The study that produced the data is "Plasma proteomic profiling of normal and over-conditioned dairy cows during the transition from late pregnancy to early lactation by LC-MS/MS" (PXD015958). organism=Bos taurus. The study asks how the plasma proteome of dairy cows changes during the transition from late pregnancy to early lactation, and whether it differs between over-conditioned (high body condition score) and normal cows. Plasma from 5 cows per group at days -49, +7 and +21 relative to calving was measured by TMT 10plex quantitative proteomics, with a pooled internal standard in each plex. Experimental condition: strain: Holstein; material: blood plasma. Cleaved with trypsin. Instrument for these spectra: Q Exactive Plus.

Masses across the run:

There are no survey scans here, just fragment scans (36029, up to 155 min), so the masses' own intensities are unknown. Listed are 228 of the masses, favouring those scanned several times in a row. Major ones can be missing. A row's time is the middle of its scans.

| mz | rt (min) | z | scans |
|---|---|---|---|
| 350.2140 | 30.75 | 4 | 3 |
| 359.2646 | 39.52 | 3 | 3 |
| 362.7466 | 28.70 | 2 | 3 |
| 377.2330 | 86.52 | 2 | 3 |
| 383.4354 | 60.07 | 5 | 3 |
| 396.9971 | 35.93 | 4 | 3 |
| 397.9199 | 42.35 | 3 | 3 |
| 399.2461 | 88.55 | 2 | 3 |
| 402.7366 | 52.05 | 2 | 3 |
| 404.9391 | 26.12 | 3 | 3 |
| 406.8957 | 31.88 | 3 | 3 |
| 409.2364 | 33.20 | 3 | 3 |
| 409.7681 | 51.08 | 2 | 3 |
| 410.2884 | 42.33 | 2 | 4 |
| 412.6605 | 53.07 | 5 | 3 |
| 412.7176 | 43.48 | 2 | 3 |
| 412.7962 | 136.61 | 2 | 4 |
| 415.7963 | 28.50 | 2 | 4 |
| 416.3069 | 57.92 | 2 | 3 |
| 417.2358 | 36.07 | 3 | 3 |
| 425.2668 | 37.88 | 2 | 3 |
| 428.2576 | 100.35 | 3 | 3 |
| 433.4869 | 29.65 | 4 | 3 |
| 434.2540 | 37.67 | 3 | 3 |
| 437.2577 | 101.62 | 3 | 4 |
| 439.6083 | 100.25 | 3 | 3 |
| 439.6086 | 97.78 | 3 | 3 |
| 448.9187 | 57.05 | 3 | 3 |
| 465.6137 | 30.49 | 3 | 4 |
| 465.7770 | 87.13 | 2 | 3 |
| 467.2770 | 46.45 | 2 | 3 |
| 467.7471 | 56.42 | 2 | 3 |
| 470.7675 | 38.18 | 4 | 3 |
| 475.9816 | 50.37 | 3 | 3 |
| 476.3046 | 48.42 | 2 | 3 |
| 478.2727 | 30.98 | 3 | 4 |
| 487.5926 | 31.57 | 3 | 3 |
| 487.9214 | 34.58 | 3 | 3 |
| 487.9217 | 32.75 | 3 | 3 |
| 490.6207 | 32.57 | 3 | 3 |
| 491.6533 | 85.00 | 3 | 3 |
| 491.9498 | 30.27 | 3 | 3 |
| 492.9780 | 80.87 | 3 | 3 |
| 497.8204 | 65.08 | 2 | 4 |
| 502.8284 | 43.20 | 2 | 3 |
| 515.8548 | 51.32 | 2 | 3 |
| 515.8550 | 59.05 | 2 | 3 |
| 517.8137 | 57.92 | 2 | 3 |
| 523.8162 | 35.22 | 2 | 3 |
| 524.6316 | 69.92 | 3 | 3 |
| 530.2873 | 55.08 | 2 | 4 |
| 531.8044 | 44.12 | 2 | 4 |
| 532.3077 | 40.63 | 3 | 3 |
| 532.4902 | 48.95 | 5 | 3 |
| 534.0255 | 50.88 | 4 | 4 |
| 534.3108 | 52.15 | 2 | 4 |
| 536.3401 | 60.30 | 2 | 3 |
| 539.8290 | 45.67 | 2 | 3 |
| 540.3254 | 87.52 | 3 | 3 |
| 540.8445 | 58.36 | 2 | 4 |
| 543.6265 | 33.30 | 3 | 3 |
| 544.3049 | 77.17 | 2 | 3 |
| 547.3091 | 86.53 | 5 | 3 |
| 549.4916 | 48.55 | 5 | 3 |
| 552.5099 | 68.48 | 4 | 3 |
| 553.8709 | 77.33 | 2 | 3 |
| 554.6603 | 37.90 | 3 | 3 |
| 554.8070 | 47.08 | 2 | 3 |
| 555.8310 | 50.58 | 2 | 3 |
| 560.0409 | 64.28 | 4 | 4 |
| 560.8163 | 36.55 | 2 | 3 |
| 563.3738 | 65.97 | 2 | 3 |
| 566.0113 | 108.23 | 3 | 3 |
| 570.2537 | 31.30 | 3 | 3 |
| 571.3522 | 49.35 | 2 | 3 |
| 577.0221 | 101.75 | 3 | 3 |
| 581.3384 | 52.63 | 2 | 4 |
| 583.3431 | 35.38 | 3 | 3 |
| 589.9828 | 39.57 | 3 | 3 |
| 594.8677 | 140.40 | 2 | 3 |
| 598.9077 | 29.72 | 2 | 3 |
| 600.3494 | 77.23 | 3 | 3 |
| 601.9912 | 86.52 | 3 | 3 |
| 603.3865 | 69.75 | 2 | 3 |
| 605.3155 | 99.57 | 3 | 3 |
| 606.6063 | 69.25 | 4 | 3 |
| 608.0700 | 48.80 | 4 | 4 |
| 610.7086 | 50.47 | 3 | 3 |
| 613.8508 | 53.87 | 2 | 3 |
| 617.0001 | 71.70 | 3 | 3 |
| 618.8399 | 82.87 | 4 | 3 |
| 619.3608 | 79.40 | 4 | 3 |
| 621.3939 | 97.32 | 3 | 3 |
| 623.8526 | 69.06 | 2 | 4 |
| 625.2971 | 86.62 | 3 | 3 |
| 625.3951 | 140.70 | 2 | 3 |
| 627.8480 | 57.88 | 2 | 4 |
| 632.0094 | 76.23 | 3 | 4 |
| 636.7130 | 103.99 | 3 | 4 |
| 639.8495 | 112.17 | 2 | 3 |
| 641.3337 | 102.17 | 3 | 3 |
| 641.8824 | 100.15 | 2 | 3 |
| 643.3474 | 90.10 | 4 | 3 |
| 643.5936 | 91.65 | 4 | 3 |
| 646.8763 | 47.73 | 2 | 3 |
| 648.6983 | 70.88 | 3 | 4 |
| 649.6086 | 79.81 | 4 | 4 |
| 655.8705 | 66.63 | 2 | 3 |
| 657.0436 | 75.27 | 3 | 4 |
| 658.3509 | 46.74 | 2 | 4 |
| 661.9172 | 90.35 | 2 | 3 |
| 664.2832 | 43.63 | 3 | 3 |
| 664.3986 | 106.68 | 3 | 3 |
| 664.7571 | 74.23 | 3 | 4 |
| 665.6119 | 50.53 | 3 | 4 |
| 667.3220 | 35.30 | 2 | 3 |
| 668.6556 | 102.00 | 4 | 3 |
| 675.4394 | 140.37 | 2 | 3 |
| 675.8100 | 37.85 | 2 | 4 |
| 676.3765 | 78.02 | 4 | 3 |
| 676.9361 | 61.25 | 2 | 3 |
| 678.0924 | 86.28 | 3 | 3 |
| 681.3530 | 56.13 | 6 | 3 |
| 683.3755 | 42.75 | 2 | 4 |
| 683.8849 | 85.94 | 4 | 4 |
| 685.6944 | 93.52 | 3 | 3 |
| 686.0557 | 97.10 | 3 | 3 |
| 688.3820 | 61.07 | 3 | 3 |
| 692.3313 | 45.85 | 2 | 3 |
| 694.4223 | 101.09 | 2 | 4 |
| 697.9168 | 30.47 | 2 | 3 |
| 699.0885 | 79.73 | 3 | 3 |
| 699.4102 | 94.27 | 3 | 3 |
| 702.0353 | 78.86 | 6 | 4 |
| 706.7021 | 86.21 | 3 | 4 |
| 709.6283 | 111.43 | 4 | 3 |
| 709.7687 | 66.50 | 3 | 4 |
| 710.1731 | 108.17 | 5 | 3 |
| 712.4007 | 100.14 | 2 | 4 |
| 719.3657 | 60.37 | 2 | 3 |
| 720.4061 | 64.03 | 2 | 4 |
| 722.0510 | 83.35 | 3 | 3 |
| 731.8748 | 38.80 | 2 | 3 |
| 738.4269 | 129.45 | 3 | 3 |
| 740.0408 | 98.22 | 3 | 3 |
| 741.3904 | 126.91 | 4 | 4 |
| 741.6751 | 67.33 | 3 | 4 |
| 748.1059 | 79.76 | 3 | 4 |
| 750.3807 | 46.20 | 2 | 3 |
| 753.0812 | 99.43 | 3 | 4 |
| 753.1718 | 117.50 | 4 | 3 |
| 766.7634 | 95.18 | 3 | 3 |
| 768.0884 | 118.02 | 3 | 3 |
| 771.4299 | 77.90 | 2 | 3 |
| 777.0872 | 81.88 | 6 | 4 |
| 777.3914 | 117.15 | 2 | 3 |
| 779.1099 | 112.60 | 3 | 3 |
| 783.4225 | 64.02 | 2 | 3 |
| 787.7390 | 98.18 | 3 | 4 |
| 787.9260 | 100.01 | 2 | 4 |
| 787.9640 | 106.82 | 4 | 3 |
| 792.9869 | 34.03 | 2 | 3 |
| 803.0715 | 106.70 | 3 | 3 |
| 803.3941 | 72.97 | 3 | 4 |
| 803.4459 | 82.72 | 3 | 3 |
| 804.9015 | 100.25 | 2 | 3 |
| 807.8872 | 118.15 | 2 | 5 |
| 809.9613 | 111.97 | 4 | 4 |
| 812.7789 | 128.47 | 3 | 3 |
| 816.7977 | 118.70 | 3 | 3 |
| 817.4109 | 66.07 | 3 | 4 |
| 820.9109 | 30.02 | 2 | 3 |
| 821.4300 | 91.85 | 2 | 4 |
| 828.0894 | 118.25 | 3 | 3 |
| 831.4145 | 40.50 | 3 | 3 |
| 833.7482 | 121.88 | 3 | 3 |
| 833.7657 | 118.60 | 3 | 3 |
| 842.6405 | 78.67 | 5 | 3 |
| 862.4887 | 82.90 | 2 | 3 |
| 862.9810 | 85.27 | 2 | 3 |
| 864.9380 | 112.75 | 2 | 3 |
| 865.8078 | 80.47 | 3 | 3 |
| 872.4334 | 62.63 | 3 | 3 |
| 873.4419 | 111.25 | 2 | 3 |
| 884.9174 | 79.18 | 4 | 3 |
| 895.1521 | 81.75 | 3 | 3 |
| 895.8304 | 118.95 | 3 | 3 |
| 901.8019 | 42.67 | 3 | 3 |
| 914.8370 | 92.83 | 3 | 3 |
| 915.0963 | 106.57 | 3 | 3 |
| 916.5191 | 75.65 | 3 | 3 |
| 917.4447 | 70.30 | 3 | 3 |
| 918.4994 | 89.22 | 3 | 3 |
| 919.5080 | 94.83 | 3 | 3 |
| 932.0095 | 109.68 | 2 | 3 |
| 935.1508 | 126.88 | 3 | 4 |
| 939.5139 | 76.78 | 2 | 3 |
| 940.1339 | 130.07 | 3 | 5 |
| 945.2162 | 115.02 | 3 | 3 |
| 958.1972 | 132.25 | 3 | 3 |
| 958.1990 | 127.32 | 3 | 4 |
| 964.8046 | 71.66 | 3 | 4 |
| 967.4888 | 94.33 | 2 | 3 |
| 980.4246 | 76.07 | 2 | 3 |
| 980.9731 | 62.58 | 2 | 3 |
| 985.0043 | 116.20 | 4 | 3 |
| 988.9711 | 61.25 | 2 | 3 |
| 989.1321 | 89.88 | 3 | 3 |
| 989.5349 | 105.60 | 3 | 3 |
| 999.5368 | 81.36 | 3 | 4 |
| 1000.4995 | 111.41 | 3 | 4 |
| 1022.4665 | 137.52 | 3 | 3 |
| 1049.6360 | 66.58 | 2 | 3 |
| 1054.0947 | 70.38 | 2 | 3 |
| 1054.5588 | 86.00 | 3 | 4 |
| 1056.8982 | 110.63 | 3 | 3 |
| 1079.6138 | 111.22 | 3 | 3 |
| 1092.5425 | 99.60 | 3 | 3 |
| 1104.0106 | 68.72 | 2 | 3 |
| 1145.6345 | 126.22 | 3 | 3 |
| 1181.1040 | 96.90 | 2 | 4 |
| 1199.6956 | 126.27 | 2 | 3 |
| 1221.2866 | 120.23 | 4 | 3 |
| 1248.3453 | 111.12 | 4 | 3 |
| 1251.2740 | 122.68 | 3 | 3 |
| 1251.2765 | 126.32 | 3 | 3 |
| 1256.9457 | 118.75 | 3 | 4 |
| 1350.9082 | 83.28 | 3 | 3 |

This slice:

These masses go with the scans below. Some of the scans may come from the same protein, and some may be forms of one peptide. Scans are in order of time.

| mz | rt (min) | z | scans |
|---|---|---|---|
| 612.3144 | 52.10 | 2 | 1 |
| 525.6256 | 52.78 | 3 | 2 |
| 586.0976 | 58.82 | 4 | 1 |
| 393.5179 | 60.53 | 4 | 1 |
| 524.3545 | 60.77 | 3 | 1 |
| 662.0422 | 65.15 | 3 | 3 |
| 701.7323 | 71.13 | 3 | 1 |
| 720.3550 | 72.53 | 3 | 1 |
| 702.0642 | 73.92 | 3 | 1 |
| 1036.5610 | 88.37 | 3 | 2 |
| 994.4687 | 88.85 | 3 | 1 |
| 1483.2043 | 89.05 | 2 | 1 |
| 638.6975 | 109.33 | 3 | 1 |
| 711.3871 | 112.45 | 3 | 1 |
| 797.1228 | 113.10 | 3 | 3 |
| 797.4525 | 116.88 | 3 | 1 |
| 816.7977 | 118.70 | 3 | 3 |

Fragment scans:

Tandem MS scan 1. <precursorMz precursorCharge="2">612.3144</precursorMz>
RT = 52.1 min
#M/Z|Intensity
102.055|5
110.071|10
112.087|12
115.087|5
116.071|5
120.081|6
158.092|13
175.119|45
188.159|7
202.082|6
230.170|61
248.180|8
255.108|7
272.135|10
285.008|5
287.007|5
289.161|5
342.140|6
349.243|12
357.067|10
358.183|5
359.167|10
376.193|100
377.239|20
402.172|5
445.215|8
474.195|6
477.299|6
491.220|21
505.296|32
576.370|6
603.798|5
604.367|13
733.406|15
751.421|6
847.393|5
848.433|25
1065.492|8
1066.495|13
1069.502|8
Fragment ions:
175.119: y1 +R
289.161: y2 +N
376.193: y3 +S
491.220: y4 +N[+0.9840]
847.393: y7 +QVE
377.239: b1 +[+229.1629]-F
505.296: b2 +Q
604.367: b3 +V
733.406: b4 +E
848.433: b5 +N[+0.9840]
158.092: y1-17
272.135: y2-17
358.183: y3-18
359.167: y3-17
474.195: y4-17
349.243: a1
477.299: a2
576.370: a3
603.798: precursor-17(2+)
202.082: int(SN)
102.055: imm(E)
112.087: imm(R-17)
120.081: imm(F)
230.170: tag ion
Candidate: [+229.1629]-FQVEN[+0.9840]SNR (99%)

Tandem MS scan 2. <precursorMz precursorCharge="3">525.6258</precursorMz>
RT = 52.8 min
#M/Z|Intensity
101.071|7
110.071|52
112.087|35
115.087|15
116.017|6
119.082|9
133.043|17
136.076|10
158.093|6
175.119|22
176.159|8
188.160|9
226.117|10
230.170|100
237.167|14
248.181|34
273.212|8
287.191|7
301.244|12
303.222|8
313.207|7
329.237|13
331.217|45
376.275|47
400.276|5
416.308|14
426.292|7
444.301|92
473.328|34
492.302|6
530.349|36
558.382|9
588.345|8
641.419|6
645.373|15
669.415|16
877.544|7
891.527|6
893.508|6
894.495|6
Fragment ions:
376.275: y1 +K[+229.1629]
473.328: y2 +P
237.167: y2(2+)
530.349: y3 +G
645.373: y4 +D
331.217: b1 +[+229.1629]-T
444.301: b2 +L
669.415: b4 +PQ
426.292: b2-18
303.222: a1
416.308: a2
641.419: a4
226.117: int(PQ)
101.071: imm(Q)
133.043: imm(C(cam))
230.170: tag ion
Candidate: [+229.1629]-TLPQTC[+57.0215]DGPK[+229.1629] (99%)

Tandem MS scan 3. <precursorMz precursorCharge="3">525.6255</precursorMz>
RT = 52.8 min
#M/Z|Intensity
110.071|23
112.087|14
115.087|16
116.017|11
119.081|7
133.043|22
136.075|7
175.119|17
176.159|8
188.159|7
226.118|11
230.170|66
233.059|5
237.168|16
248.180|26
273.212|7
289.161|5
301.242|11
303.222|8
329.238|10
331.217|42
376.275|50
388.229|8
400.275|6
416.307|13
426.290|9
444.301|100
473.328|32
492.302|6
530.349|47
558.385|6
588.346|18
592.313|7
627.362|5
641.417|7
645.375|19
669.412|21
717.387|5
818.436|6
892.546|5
Same precursor as scan 2 and at about the same time. Shared peaks include that scan's b1, b2, b4, y1, y2, y2(2+), y3 and y4.
Fragment ions:
376.275: y1 +K[+229.1629]
473.328: y2 +P
237.168: y2(2+)
530.349: y3 +G
645.375: y4 +D
331.217: b1 +[+229.1629]-T
444.301: b2 +L
669.412: b4 +PQ
627.362: y4-18
426.290: b2-18
303.222: a1
416.307: a2
641.417: a4
226.118: int(PQ)
133.043: imm(C(cam))
230.170: tag ion
Candidate: [+229.1629]-TLPQTC[+57.0215]DGPK[+229.1629] (99%)

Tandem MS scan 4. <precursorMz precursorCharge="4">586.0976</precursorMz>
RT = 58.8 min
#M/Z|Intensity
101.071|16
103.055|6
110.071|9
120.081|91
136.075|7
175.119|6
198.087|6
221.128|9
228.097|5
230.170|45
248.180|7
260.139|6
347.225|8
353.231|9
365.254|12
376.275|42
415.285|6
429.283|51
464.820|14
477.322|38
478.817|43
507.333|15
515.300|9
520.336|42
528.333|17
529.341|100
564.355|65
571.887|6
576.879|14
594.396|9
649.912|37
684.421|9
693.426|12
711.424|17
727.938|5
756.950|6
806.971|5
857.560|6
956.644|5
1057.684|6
Fragment ions:
376.275: y1 +K[+229.1629]
477.322: y2 +T
564.355: y3 +S
711.424: y4 +F
365.254: b3(2+) +[+229.1629]-K[+229.1629]AA
857.560: b4 +Q
429.283: b4(2+)
478.817: b5(2+) +V
1057.684: b6 +T
529.341: b6(2+)
649.912: b8(2+) +IQ
693.426: b9(2+) +S
520.336: b6-18(2+)
576.879: b7-18(2+)
684.421: b9-18(2+)
727.938: b10-18(2+)
806.971: b12-18(2+)
101.071: imm(Q)
120.081: imm(F)
230.170: tag ion
Candidate: [+229.1629]-K[+229.1629]AAQVTIQSSGTFSTK[+229.1629] (99%)

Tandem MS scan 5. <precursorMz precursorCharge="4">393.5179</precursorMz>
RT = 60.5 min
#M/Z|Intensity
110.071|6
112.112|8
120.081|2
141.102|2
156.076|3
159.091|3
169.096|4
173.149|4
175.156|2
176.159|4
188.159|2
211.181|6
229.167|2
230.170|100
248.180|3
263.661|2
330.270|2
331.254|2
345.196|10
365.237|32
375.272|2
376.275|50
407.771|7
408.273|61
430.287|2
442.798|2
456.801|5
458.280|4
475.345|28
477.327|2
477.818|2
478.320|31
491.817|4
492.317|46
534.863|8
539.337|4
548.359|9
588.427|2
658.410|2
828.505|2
Fragment ions:
376.275: y1 +K[+229.1629]
475.345: y2 +V
588.427: y3 +I
345.196: b1 +[+229.1629]-D
458.280: b2 +L
408.273: b3(2+) +K[+229.1629]
456.801: b4(2+) +P
492.317: b5(2+) +A
430.287: a2
141.102: int(PA-28)
169.096: int(PA)
230.170: tag ion
Candidate: [+229.1629]-DLK[+229.1629]PAIVK[+229.1629] (99%)

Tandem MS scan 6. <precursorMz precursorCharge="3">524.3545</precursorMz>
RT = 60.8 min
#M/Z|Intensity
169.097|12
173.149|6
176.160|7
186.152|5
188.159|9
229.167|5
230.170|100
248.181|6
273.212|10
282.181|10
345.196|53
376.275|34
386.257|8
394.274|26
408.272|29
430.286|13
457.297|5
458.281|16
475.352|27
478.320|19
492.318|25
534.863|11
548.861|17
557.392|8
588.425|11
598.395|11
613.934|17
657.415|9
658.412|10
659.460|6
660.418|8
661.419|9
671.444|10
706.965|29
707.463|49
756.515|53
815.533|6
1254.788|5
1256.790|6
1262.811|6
The same neutral mass as scan 5, in a different charge state and at about the same time. The peaks in common include scan 5's b1, b2, b3(2+), b5(2+), y1 and y3.
Fragment ions:
376.275: y1 +K[+229.1629]
588.425: y3 +IV
659.460: y4 +A
756.515: y5 +P
557.392: y6(2+) +K[+229.1629]
613.934: y7(2+) +L
345.196: b1 +[+229.1629]-D
458.281: b2 +L
815.533: b3 +K[+229.1629]
408.272: b3(2+)
492.318: b5(2+) +PA
548.861: b6(2+) +I
598.395: b7(2+) +V
430.286: a2
169.097: int(PA)
282.181: int(PAI)
230.170: tag ion
Candidate: [+229.1629]-DLK[+229.1629]PAIVK[+229.1629] (99%)

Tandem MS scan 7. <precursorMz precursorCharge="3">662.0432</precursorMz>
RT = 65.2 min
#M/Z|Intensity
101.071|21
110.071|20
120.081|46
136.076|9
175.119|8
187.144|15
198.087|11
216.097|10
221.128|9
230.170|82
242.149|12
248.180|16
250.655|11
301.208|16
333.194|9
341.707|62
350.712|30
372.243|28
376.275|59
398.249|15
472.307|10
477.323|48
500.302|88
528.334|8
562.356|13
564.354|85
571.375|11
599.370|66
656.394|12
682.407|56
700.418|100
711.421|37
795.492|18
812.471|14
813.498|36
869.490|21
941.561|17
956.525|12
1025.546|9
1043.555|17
Relative to scan 4, the neutral mass is about 357.25 Da lighter. Recurring here: that scan's y1, y2, y3 and y4. Moved by the same mass: that scan's b4 to 500.302 (b3 here), b6 to 700.418 (b5 here).
Fragment ions:
376.275: y1 +K[+229.1629]
477.323: y2 +T
564.354: y3 +S
711.421: y4 +F
812.471: y5 +T
869.490: y6 +G
956.525: y7 +S
1043.555: y8 +S
301.208: b1 +[+229.1629]-A
372.243: b2 +A
500.302: b3 +Q
599.370: b4 +V
700.418: b5 +T
813.498: b6 +I
941.561: b7 +Q
1025.546: y8-18
682.407: b5-18
795.492: b6-18
472.307: a3
571.375: a4
198.087: int(QS-18)
216.097: int(QS)
242.149: int(IQ)
101.071: imm(Q)
120.081: imm(F)
230.170: tag ion
Candidate: [+229.1629]-AAQVTIQSSGTFSTK[+229.1629] (99%)

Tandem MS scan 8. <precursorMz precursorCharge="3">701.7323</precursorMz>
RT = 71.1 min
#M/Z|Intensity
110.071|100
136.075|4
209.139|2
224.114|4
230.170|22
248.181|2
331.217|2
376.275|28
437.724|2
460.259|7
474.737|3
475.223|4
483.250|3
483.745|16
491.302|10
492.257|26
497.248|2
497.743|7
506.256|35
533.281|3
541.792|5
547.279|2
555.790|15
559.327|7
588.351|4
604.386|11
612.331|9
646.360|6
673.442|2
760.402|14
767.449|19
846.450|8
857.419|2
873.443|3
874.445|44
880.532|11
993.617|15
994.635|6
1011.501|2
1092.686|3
Fragment ions:
376.275: y1 +K[+229.1629]
491.302: y2 +D
604.386: y3 +L
767.449: y4 +Y
880.532: y5 +I
993.617: y6 +L
1092.686: y7 +V
331.217: b1 +[+229.1629]-T
460.259: b2 +E
559.327: b3 +V
646.360: b4 +S
760.402: b5 +N
874.445: b6 +N
1011.501: b7 +H
506.256: b7(2+)
555.790: b8(2+) +V
612.331: b9(2+) +L
857.419: b6-17
497.248: b7-18(2+)
497.743: b7-17(2+)
547.279: b8-17(2+)
846.450: a6
110.071: imm(H)
136.075: imm(Y)
230.170: tag ion
Candidate: [+229.1629]-TEVSNNHVLIYLDK[+229.1629] (99%)

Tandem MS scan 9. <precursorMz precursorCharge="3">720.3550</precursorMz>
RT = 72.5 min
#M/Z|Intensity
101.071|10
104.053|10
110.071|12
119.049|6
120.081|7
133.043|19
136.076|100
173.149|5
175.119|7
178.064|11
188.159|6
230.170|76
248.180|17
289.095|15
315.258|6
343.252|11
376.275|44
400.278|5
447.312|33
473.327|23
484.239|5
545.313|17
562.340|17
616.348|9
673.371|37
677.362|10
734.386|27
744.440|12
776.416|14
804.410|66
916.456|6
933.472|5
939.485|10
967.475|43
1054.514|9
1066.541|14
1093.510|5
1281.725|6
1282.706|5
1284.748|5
Fragment ions:
376.275: y1 +K[+229.1629]
447.312: y2 +A
562.340: y3 +D
677.362: y4 +D
734.386: y5 +G
933.472: y7 +QA
1093.510: y8 +C[+57.0215]
343.252: b1 +[+229.1629]-L
545.313: b3 +SD
616.348: b4 +A
673.371: b5 +G
804.410: b6 +M
967.475: b7 +Y
1066.541: b8 +V
916.456: y7-17
315.258: a1
776.416: a6
939.485: a7
289.095: int(C[+57.0215]Q)
101.071: imm(Q)
104.053: imm(M)
133.043: imm(C(cam))
136.076: imm(Y)
230.170: tag ion
Candidate: [+229.1629]-LSDAGMYVC[+57.0215]QAGDDAK[+229.1629] (99%)

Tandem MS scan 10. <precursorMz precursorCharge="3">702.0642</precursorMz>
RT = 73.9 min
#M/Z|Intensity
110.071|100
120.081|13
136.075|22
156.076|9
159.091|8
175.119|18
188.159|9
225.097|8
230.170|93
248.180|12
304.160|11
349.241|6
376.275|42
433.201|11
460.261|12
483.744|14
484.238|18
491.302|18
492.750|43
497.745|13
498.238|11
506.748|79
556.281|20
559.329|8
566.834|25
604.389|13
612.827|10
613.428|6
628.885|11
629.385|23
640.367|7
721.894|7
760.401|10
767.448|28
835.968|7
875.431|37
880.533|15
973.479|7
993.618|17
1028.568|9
Against scan 8, this peptide measures about 1.00 Da heavier. Recurring here: that scan's b3, b5, y1, y2, y3, y4, y5 and y6. Moved by the same mass, divided by the ion's charge: that scan's b6 to 875.431, b7(2+) to 506.748, b8(2+) to 556.281, b9(2+) to 612.827.
Fragment ions:
376.275: y1 +K[+229.1629]
491.302: y2 +D
604.389: y3 +L
767.448: y4 +Y
880.533: y5 +I
993.618: y6 +L
460.261: b2 +[+229.1629]-TE
559.329: b3 +V
760.401: b5 +SN
875.431: b6 +N[+0.9840]
506.748: b7(2+) +H
556.281: b8(2+) +V
612.827: b9(2+) +L
497.745: b7-18(2+)
498.238: b7-17(2+)
110.071: imm(H)
136.075: imm(Y)
230.170: tag ion
Candidate: [+229.1629]-TEVSNN[+0.9840]HVLIYLDK[+229.1629] (90%); else [+229.1629]-TEVSN[+0.9840]NHVLIYLDK[+229.1629] (5%)
The fragments leave the site open.

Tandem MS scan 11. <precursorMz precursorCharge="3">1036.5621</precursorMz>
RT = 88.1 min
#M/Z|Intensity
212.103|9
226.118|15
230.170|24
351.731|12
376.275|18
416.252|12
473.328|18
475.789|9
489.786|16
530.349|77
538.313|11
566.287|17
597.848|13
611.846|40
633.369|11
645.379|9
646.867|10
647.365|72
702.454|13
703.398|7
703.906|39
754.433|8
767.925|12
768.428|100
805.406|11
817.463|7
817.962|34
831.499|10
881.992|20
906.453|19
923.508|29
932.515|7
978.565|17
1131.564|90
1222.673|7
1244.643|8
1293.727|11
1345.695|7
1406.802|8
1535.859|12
Compared with scan 2, the neutral mass is about 1532.81 Da heavier. Shared peaks include that scan's y1, y2, y3 and y4.
Fragment ions:
376.275: y1 +K[+229.1629]
473.328: y2 +P
530.349: y3 +G
645.379: y4 +D
805.406: y5 +C[+57.0215]
906.453: y6 +T
1131.564: y8 +PQ
566.287: y8(2+)
1244.643: y9 +L
1345.695: y10 +T
702.454: b2 +[+229.1629]-K[+229.1629]D
351.731: b2(2+)
831.499: b3 +E
416.252: b3(2+)
978.565: b4 +F
489.786: b4(2+)
538.313: b5(2+) +P
611.846: b6(2+) +F
1293.727: b7 +A
647.365: b7(2+)
1406.802: b8 +L
703.906: b8(2+)
1535.859: b9 +E
768.428: b9(2+)
817.962: b10(2+) +V
881.992: b11(2+) +Q
932.515: b12(2+) +T
923.508: b12-18(2+)
226.118: int(PQ)
230.170: tag ion
Candidate: [+229.1629]-K[+229.1629]DEFPFALEVQTLPQTC[+57.0215]DGPK[+229.1629] (99%)

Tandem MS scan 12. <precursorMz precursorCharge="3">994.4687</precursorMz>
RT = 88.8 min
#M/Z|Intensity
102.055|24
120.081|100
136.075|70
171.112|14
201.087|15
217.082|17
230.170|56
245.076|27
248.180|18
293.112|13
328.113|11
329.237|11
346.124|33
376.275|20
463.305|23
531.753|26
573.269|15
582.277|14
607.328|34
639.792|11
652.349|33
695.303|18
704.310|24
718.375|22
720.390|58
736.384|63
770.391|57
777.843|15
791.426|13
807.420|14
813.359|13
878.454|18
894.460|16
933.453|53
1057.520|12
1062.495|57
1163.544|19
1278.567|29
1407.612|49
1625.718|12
Fragment ions:
376.275: y1 +K[+229.1629]
463.305: y2 +S
736.384: y4 +P[+15.9949]C[+57.0215]
807.420: y5 +A
894.460: y6 +S
1057.520: y7 +Y
329.237: b1 +[+229.1629]-V
607.328: b3 +YD
770.391: b4 +Y
933.453: b5 +Y
1062.495: b6 +E
1163.544: b7 +T
1278.567: b8 +D
1407.612: b9 +E
1625.718: b11 +FA
718.375: y4-18
171.112: int(AV)
201.087: int(AE)
217.082: int(TD)
245.076: int(DE)
293.112: int(YE)
328.113: int(ETD-18)
346.124: int(ETD)
102.055: imm(E)
120.081: imm(F)
136.075: imm(Y)
230.170: tag ion
Candidate: [+229.1629]-VYDYYETDEFAVAEYSAP[+15.9949]C[+57.0215]SK[+229.1629] (75%)

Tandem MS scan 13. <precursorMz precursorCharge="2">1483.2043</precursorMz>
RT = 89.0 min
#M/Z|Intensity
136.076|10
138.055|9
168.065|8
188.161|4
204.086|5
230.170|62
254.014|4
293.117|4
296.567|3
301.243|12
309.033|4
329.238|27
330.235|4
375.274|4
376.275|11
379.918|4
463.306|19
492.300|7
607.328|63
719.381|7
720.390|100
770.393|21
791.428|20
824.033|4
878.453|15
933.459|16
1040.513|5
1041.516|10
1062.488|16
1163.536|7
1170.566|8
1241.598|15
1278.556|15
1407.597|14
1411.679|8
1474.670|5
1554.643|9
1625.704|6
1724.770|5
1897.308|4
Fragment ions:
376.275: y1 +K[+229.1629]
463.306: y2 +S
720.390: y4 +PC[+57.0215]
791.428: y5 +A
878.453: y6 +S
1041.516: y7 +Y
1170.566: y8 +E
1241.598: y9 +A
329.238: b1 +[+229.1629]-V
492.300: b2 +Y
607.328: b3 +D
770.393: b4 +Y
933.459: b5 +Y
1062.488: b6 +E
1163.536: b7 +T
1278.556: b8 +D
1407.597: b9 +E
1625.704: b11 +FA
1724.770: b12 +V
301.243: a1
1474.670: precursor-17(2+)
136.076: imm(Y)
230.170: tag ion
Candidate: [+229.1629]-VYDYYETDEFAVAEYSAPC[+57.0215]SK[+229.1629] (90%)

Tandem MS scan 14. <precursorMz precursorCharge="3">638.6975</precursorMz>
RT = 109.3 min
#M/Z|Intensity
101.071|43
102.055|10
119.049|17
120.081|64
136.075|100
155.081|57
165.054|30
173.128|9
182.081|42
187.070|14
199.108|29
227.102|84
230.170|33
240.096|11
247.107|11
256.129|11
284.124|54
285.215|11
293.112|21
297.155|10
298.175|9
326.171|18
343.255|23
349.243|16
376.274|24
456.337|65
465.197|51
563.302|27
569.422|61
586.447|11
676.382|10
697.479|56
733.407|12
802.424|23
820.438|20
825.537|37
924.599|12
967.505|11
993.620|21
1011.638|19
Fragment ions:
182.081: y1 +Y
465.197: y4 +PGE
343.255: b1 +[+229.1629]-L
456.337: b2 +L
569.422: b3 +L
697.479: b4 +Q
825.537: b5 +Q
924.599: b6 +V
1011.638: b7 +S
293.112: y2-18
993.620: b7-18
155.081: int(PG)
187.070: int(GE)
199.108: int(PE-28)
227.102: int(PE)
284.124: int(PGE)
298.175: int(SLP)
326.171: int(PEV)
101.071: imm(Q)
102.055: imm(E)
136.075: imm(Y)
230.170: tag ion
Candidate: [+229.1629]-LLLQQVSLPEVPGEY (99%)

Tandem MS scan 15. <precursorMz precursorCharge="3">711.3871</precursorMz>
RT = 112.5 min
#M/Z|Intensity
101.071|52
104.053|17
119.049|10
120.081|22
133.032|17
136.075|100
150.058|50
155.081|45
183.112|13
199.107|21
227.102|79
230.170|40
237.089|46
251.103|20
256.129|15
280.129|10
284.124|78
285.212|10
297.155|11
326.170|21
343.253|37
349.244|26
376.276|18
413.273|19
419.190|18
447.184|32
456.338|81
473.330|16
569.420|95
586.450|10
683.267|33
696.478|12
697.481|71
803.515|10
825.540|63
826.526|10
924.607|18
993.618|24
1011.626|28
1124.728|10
Against scan 14, the neutral mass is about 218.07 Da heavier. The peaks in common include scan 14's b1, b2, b3, b4, b5, b6 and b7. Shifted by that mass: scan 14's y4 to 683.267 (y6 here).
Fragment ions:
150.058: y1 +M
237.089: y2 +S
683.267: y6
343.253: b1 +[+229.1629]-L
456.338: b2 +L
569.420: b3 +L
697.481: b4 +Q
825.540: b5 +Q
924.607: b6 +V
1011.626: b7 +S
1124.728: b8 +L
993.618: b7-18
155.081: int(PG)
199.107: int(PE-28)
227.102: int(PE)
251.103: int(YS)
284.124: int(PGE)
326.170: int(PEV)
447.184: int(PGEY)
101.071: imm(Q)
104.053: imm(M)
136.075: imm(Y)
230.170: tag ion
Candidate: [+229.1629]-LLLQQVSLPEVPGEYSM (99%)

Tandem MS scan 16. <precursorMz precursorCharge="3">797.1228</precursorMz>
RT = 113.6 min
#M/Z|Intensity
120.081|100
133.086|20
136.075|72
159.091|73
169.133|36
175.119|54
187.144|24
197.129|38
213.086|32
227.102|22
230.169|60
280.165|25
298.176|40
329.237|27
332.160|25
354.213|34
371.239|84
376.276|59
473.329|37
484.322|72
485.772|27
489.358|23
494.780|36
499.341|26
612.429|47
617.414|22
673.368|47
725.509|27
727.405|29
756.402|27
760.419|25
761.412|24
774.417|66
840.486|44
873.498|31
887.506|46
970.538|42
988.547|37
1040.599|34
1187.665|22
Fragment ions:
175.119: y1 +R
371.239: y3 +PV
484.322: y4 +I
727.405: y6 +QD
840.486: y7 +L
1040.599: y9 +TV
1187.665: y10 +F
329.237: b1 +[+229.1629]-V
673.368: b4 +TNE
774.417: b5 +T
887.506: b6 +L
988.547: b7 +T
354.213: y3-17
756.402: b5-18
970.538: b7-18
169.133: int(PV-28)
197.129: int(PV)
120.081: imm(F)
230.169: tag ion
Candidate: [+229.1629]-VTNETLTLTFTVLQDIPVR (99%)

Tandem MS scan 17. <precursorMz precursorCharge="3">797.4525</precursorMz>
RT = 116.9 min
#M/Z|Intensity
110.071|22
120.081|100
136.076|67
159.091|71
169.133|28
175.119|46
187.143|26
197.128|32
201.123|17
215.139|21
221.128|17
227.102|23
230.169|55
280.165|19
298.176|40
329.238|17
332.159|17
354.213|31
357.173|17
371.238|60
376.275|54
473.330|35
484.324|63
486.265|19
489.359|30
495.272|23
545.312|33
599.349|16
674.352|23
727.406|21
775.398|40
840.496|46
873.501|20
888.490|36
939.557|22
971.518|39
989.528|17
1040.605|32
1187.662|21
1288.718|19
Against scan 16, the neutral mass is about 0.99 Da heavier. The peaks in common include that scan's b1, y1, y3, y4, y6, y7, y9 and y10. Shifted by that mass: that scan's b4 to 674.352, b5 to 775.398, b6 to 888.490, b7 to 989.528.
Fragment ions:
175.119: y1 +R
371.238: y3 +PV
484.324: y4 +I
599.349: y5 +D
727.406: y6 +Q
840.496: y7 +L
939.557: y8 +V
1040.605: y9 +T
1187.662: y10 +F
1288.718: y11 +T
329.238: b1 +[+229.1629]-V
545.312: b3 +TN[+0.9840]
674.352: b4 +E
775.398: b5 +T
888.490: b6 +L
989.528: b7 +T
354.213: y3-17
971.518: b7-18
169.133: int(PV-28)
187.143: int(TL-28)
197.128: int(PV)
201.123: int(TV)
215.139: int(TL)
357.173: int(LQD)
120.081: imm(F)
230.169: tag ion
Candidate: [+229.1629]-VTN[+0.9840]ETLTLTFTVLQDIPVR (98%)

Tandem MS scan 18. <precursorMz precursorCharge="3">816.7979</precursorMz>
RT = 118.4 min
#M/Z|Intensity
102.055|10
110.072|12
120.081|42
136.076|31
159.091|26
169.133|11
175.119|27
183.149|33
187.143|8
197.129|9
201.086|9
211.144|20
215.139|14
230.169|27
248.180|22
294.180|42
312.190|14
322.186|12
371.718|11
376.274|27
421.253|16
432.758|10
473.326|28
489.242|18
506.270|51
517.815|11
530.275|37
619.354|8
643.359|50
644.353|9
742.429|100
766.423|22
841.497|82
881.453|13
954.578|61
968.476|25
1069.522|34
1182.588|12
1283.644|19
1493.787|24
Fragment ions:
376.274: y1 +K[+229.1629]
1493.787: y8
841.497: b5
954.578: b6 +L
102.055: imm(E)
230.169: tag ion
Candidate: [+229.1629]-QIQLELEC[+57.0215]INK[+229.1629]DEK[+229.1629] via the M+1 peak (30%); else [+229.1629]-SRPELTARAVHQIQAC[+57.0215]LLR (5%)
More than one peptide fits the precursor and some of the fragments.

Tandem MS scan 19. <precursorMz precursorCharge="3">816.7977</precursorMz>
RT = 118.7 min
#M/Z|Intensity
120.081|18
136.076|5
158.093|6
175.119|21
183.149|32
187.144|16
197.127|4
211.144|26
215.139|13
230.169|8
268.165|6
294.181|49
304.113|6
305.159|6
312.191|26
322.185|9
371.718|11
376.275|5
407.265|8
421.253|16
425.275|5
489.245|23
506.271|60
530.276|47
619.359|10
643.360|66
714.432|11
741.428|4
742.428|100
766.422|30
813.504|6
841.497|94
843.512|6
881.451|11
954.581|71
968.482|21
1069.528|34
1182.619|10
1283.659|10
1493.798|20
Fragment ions:
376.275: y1 +K[+229.1629]
1493.798: y8
841.497: b5
954.581: b6 +L
813.504: a5
230.169: tag ion
Candidate: [+229.1629]-QIQLELEC[+57.0215]INK[+229.1629]DEK[+229.1629] via the M+1 peak (30%)

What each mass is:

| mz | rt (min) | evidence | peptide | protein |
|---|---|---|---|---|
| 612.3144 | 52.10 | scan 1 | [+229.1629]-FQVEN[+0.9840]SNR | A2M |
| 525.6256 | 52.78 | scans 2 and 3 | [+229.1629]-TLPQTC[+57.0215]DGPK[+229.1629] | A2M |
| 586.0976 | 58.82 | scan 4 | [+229.1629]-K[+229.1629]AAQVTIQSSGTFSTK[+229.1629] | A2M |
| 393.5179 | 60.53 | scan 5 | [+229.1629]-DLK[+229.1629]PAIVK[+229.1629] | A2M |
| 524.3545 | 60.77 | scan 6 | [+229.1629]-DLK[+229.1629]PAIVK[+229.1629] | A2M |
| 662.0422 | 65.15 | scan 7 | [+229.1629]-AAQVTIQSSGTFSTK[+229.1629] | A2M |
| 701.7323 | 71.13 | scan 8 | [+229.1629]-TEVSNNHVLIYLDK[+229.1629] | A2M |
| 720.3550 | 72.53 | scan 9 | [+229.1629]-LSDAGMYVC[+57.0215]QAGDDAK[+229.1629] | PIGR |
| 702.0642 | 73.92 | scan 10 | [+229.1629]-TEVSNN[+0.9840]HVLIYLDK[+229.1629] (site uncertain) | A2M |
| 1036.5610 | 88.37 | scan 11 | [+229.1629]-K[+229.1629]DEFPFALEVQTLPQTC[+57.0215]DGPK[+229.1629] | A2M |
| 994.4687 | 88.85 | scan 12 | [+229.1629]-VYDYYETDEFAVAEYSAP[+15.9949]C[+57.0215]SK[+229.1629] (uncertain) | A2M, if the peptide is right |
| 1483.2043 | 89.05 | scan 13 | [+229.1629]-VYDYYETDEFAVAEYSAPC[+57.0215]SK[+229.1629] | A2M |
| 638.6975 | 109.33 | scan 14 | [+229.1629]-LLLQQVSLPEVPGEY | A2M |
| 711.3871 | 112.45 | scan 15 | [+229.1629]-LLLQQVSLPEVPGEYSM | A2M |
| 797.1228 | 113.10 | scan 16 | [+229.1629]-VTNETLTLTFTVLQDIPVR | A2M |
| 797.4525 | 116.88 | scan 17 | [+229.1629]-VTN[+0.9840]ETLTLTFTVLQDIPVR | A2M |
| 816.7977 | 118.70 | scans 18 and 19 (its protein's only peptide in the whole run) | [+229.1629]-QIQLELEC[+57.0215]INK[+229.1629]DEK[+229.1629] via the M+1 peak (only a guess) | ZFC3H1, if the peptide is right (rests on one peptide) |

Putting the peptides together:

- Scans 1, 2, 3, 4, 5, 6, 7, 8, 10, 11, 13, 14, 15, 16 and 17: 11 peptides of Alpha-2-macroglobulin (A2M, Q7SIH1). These scans cover residues 1311-1351, 1373-1393 and 1444-1505 of its 1510 residues. Scan 12 may belong here too.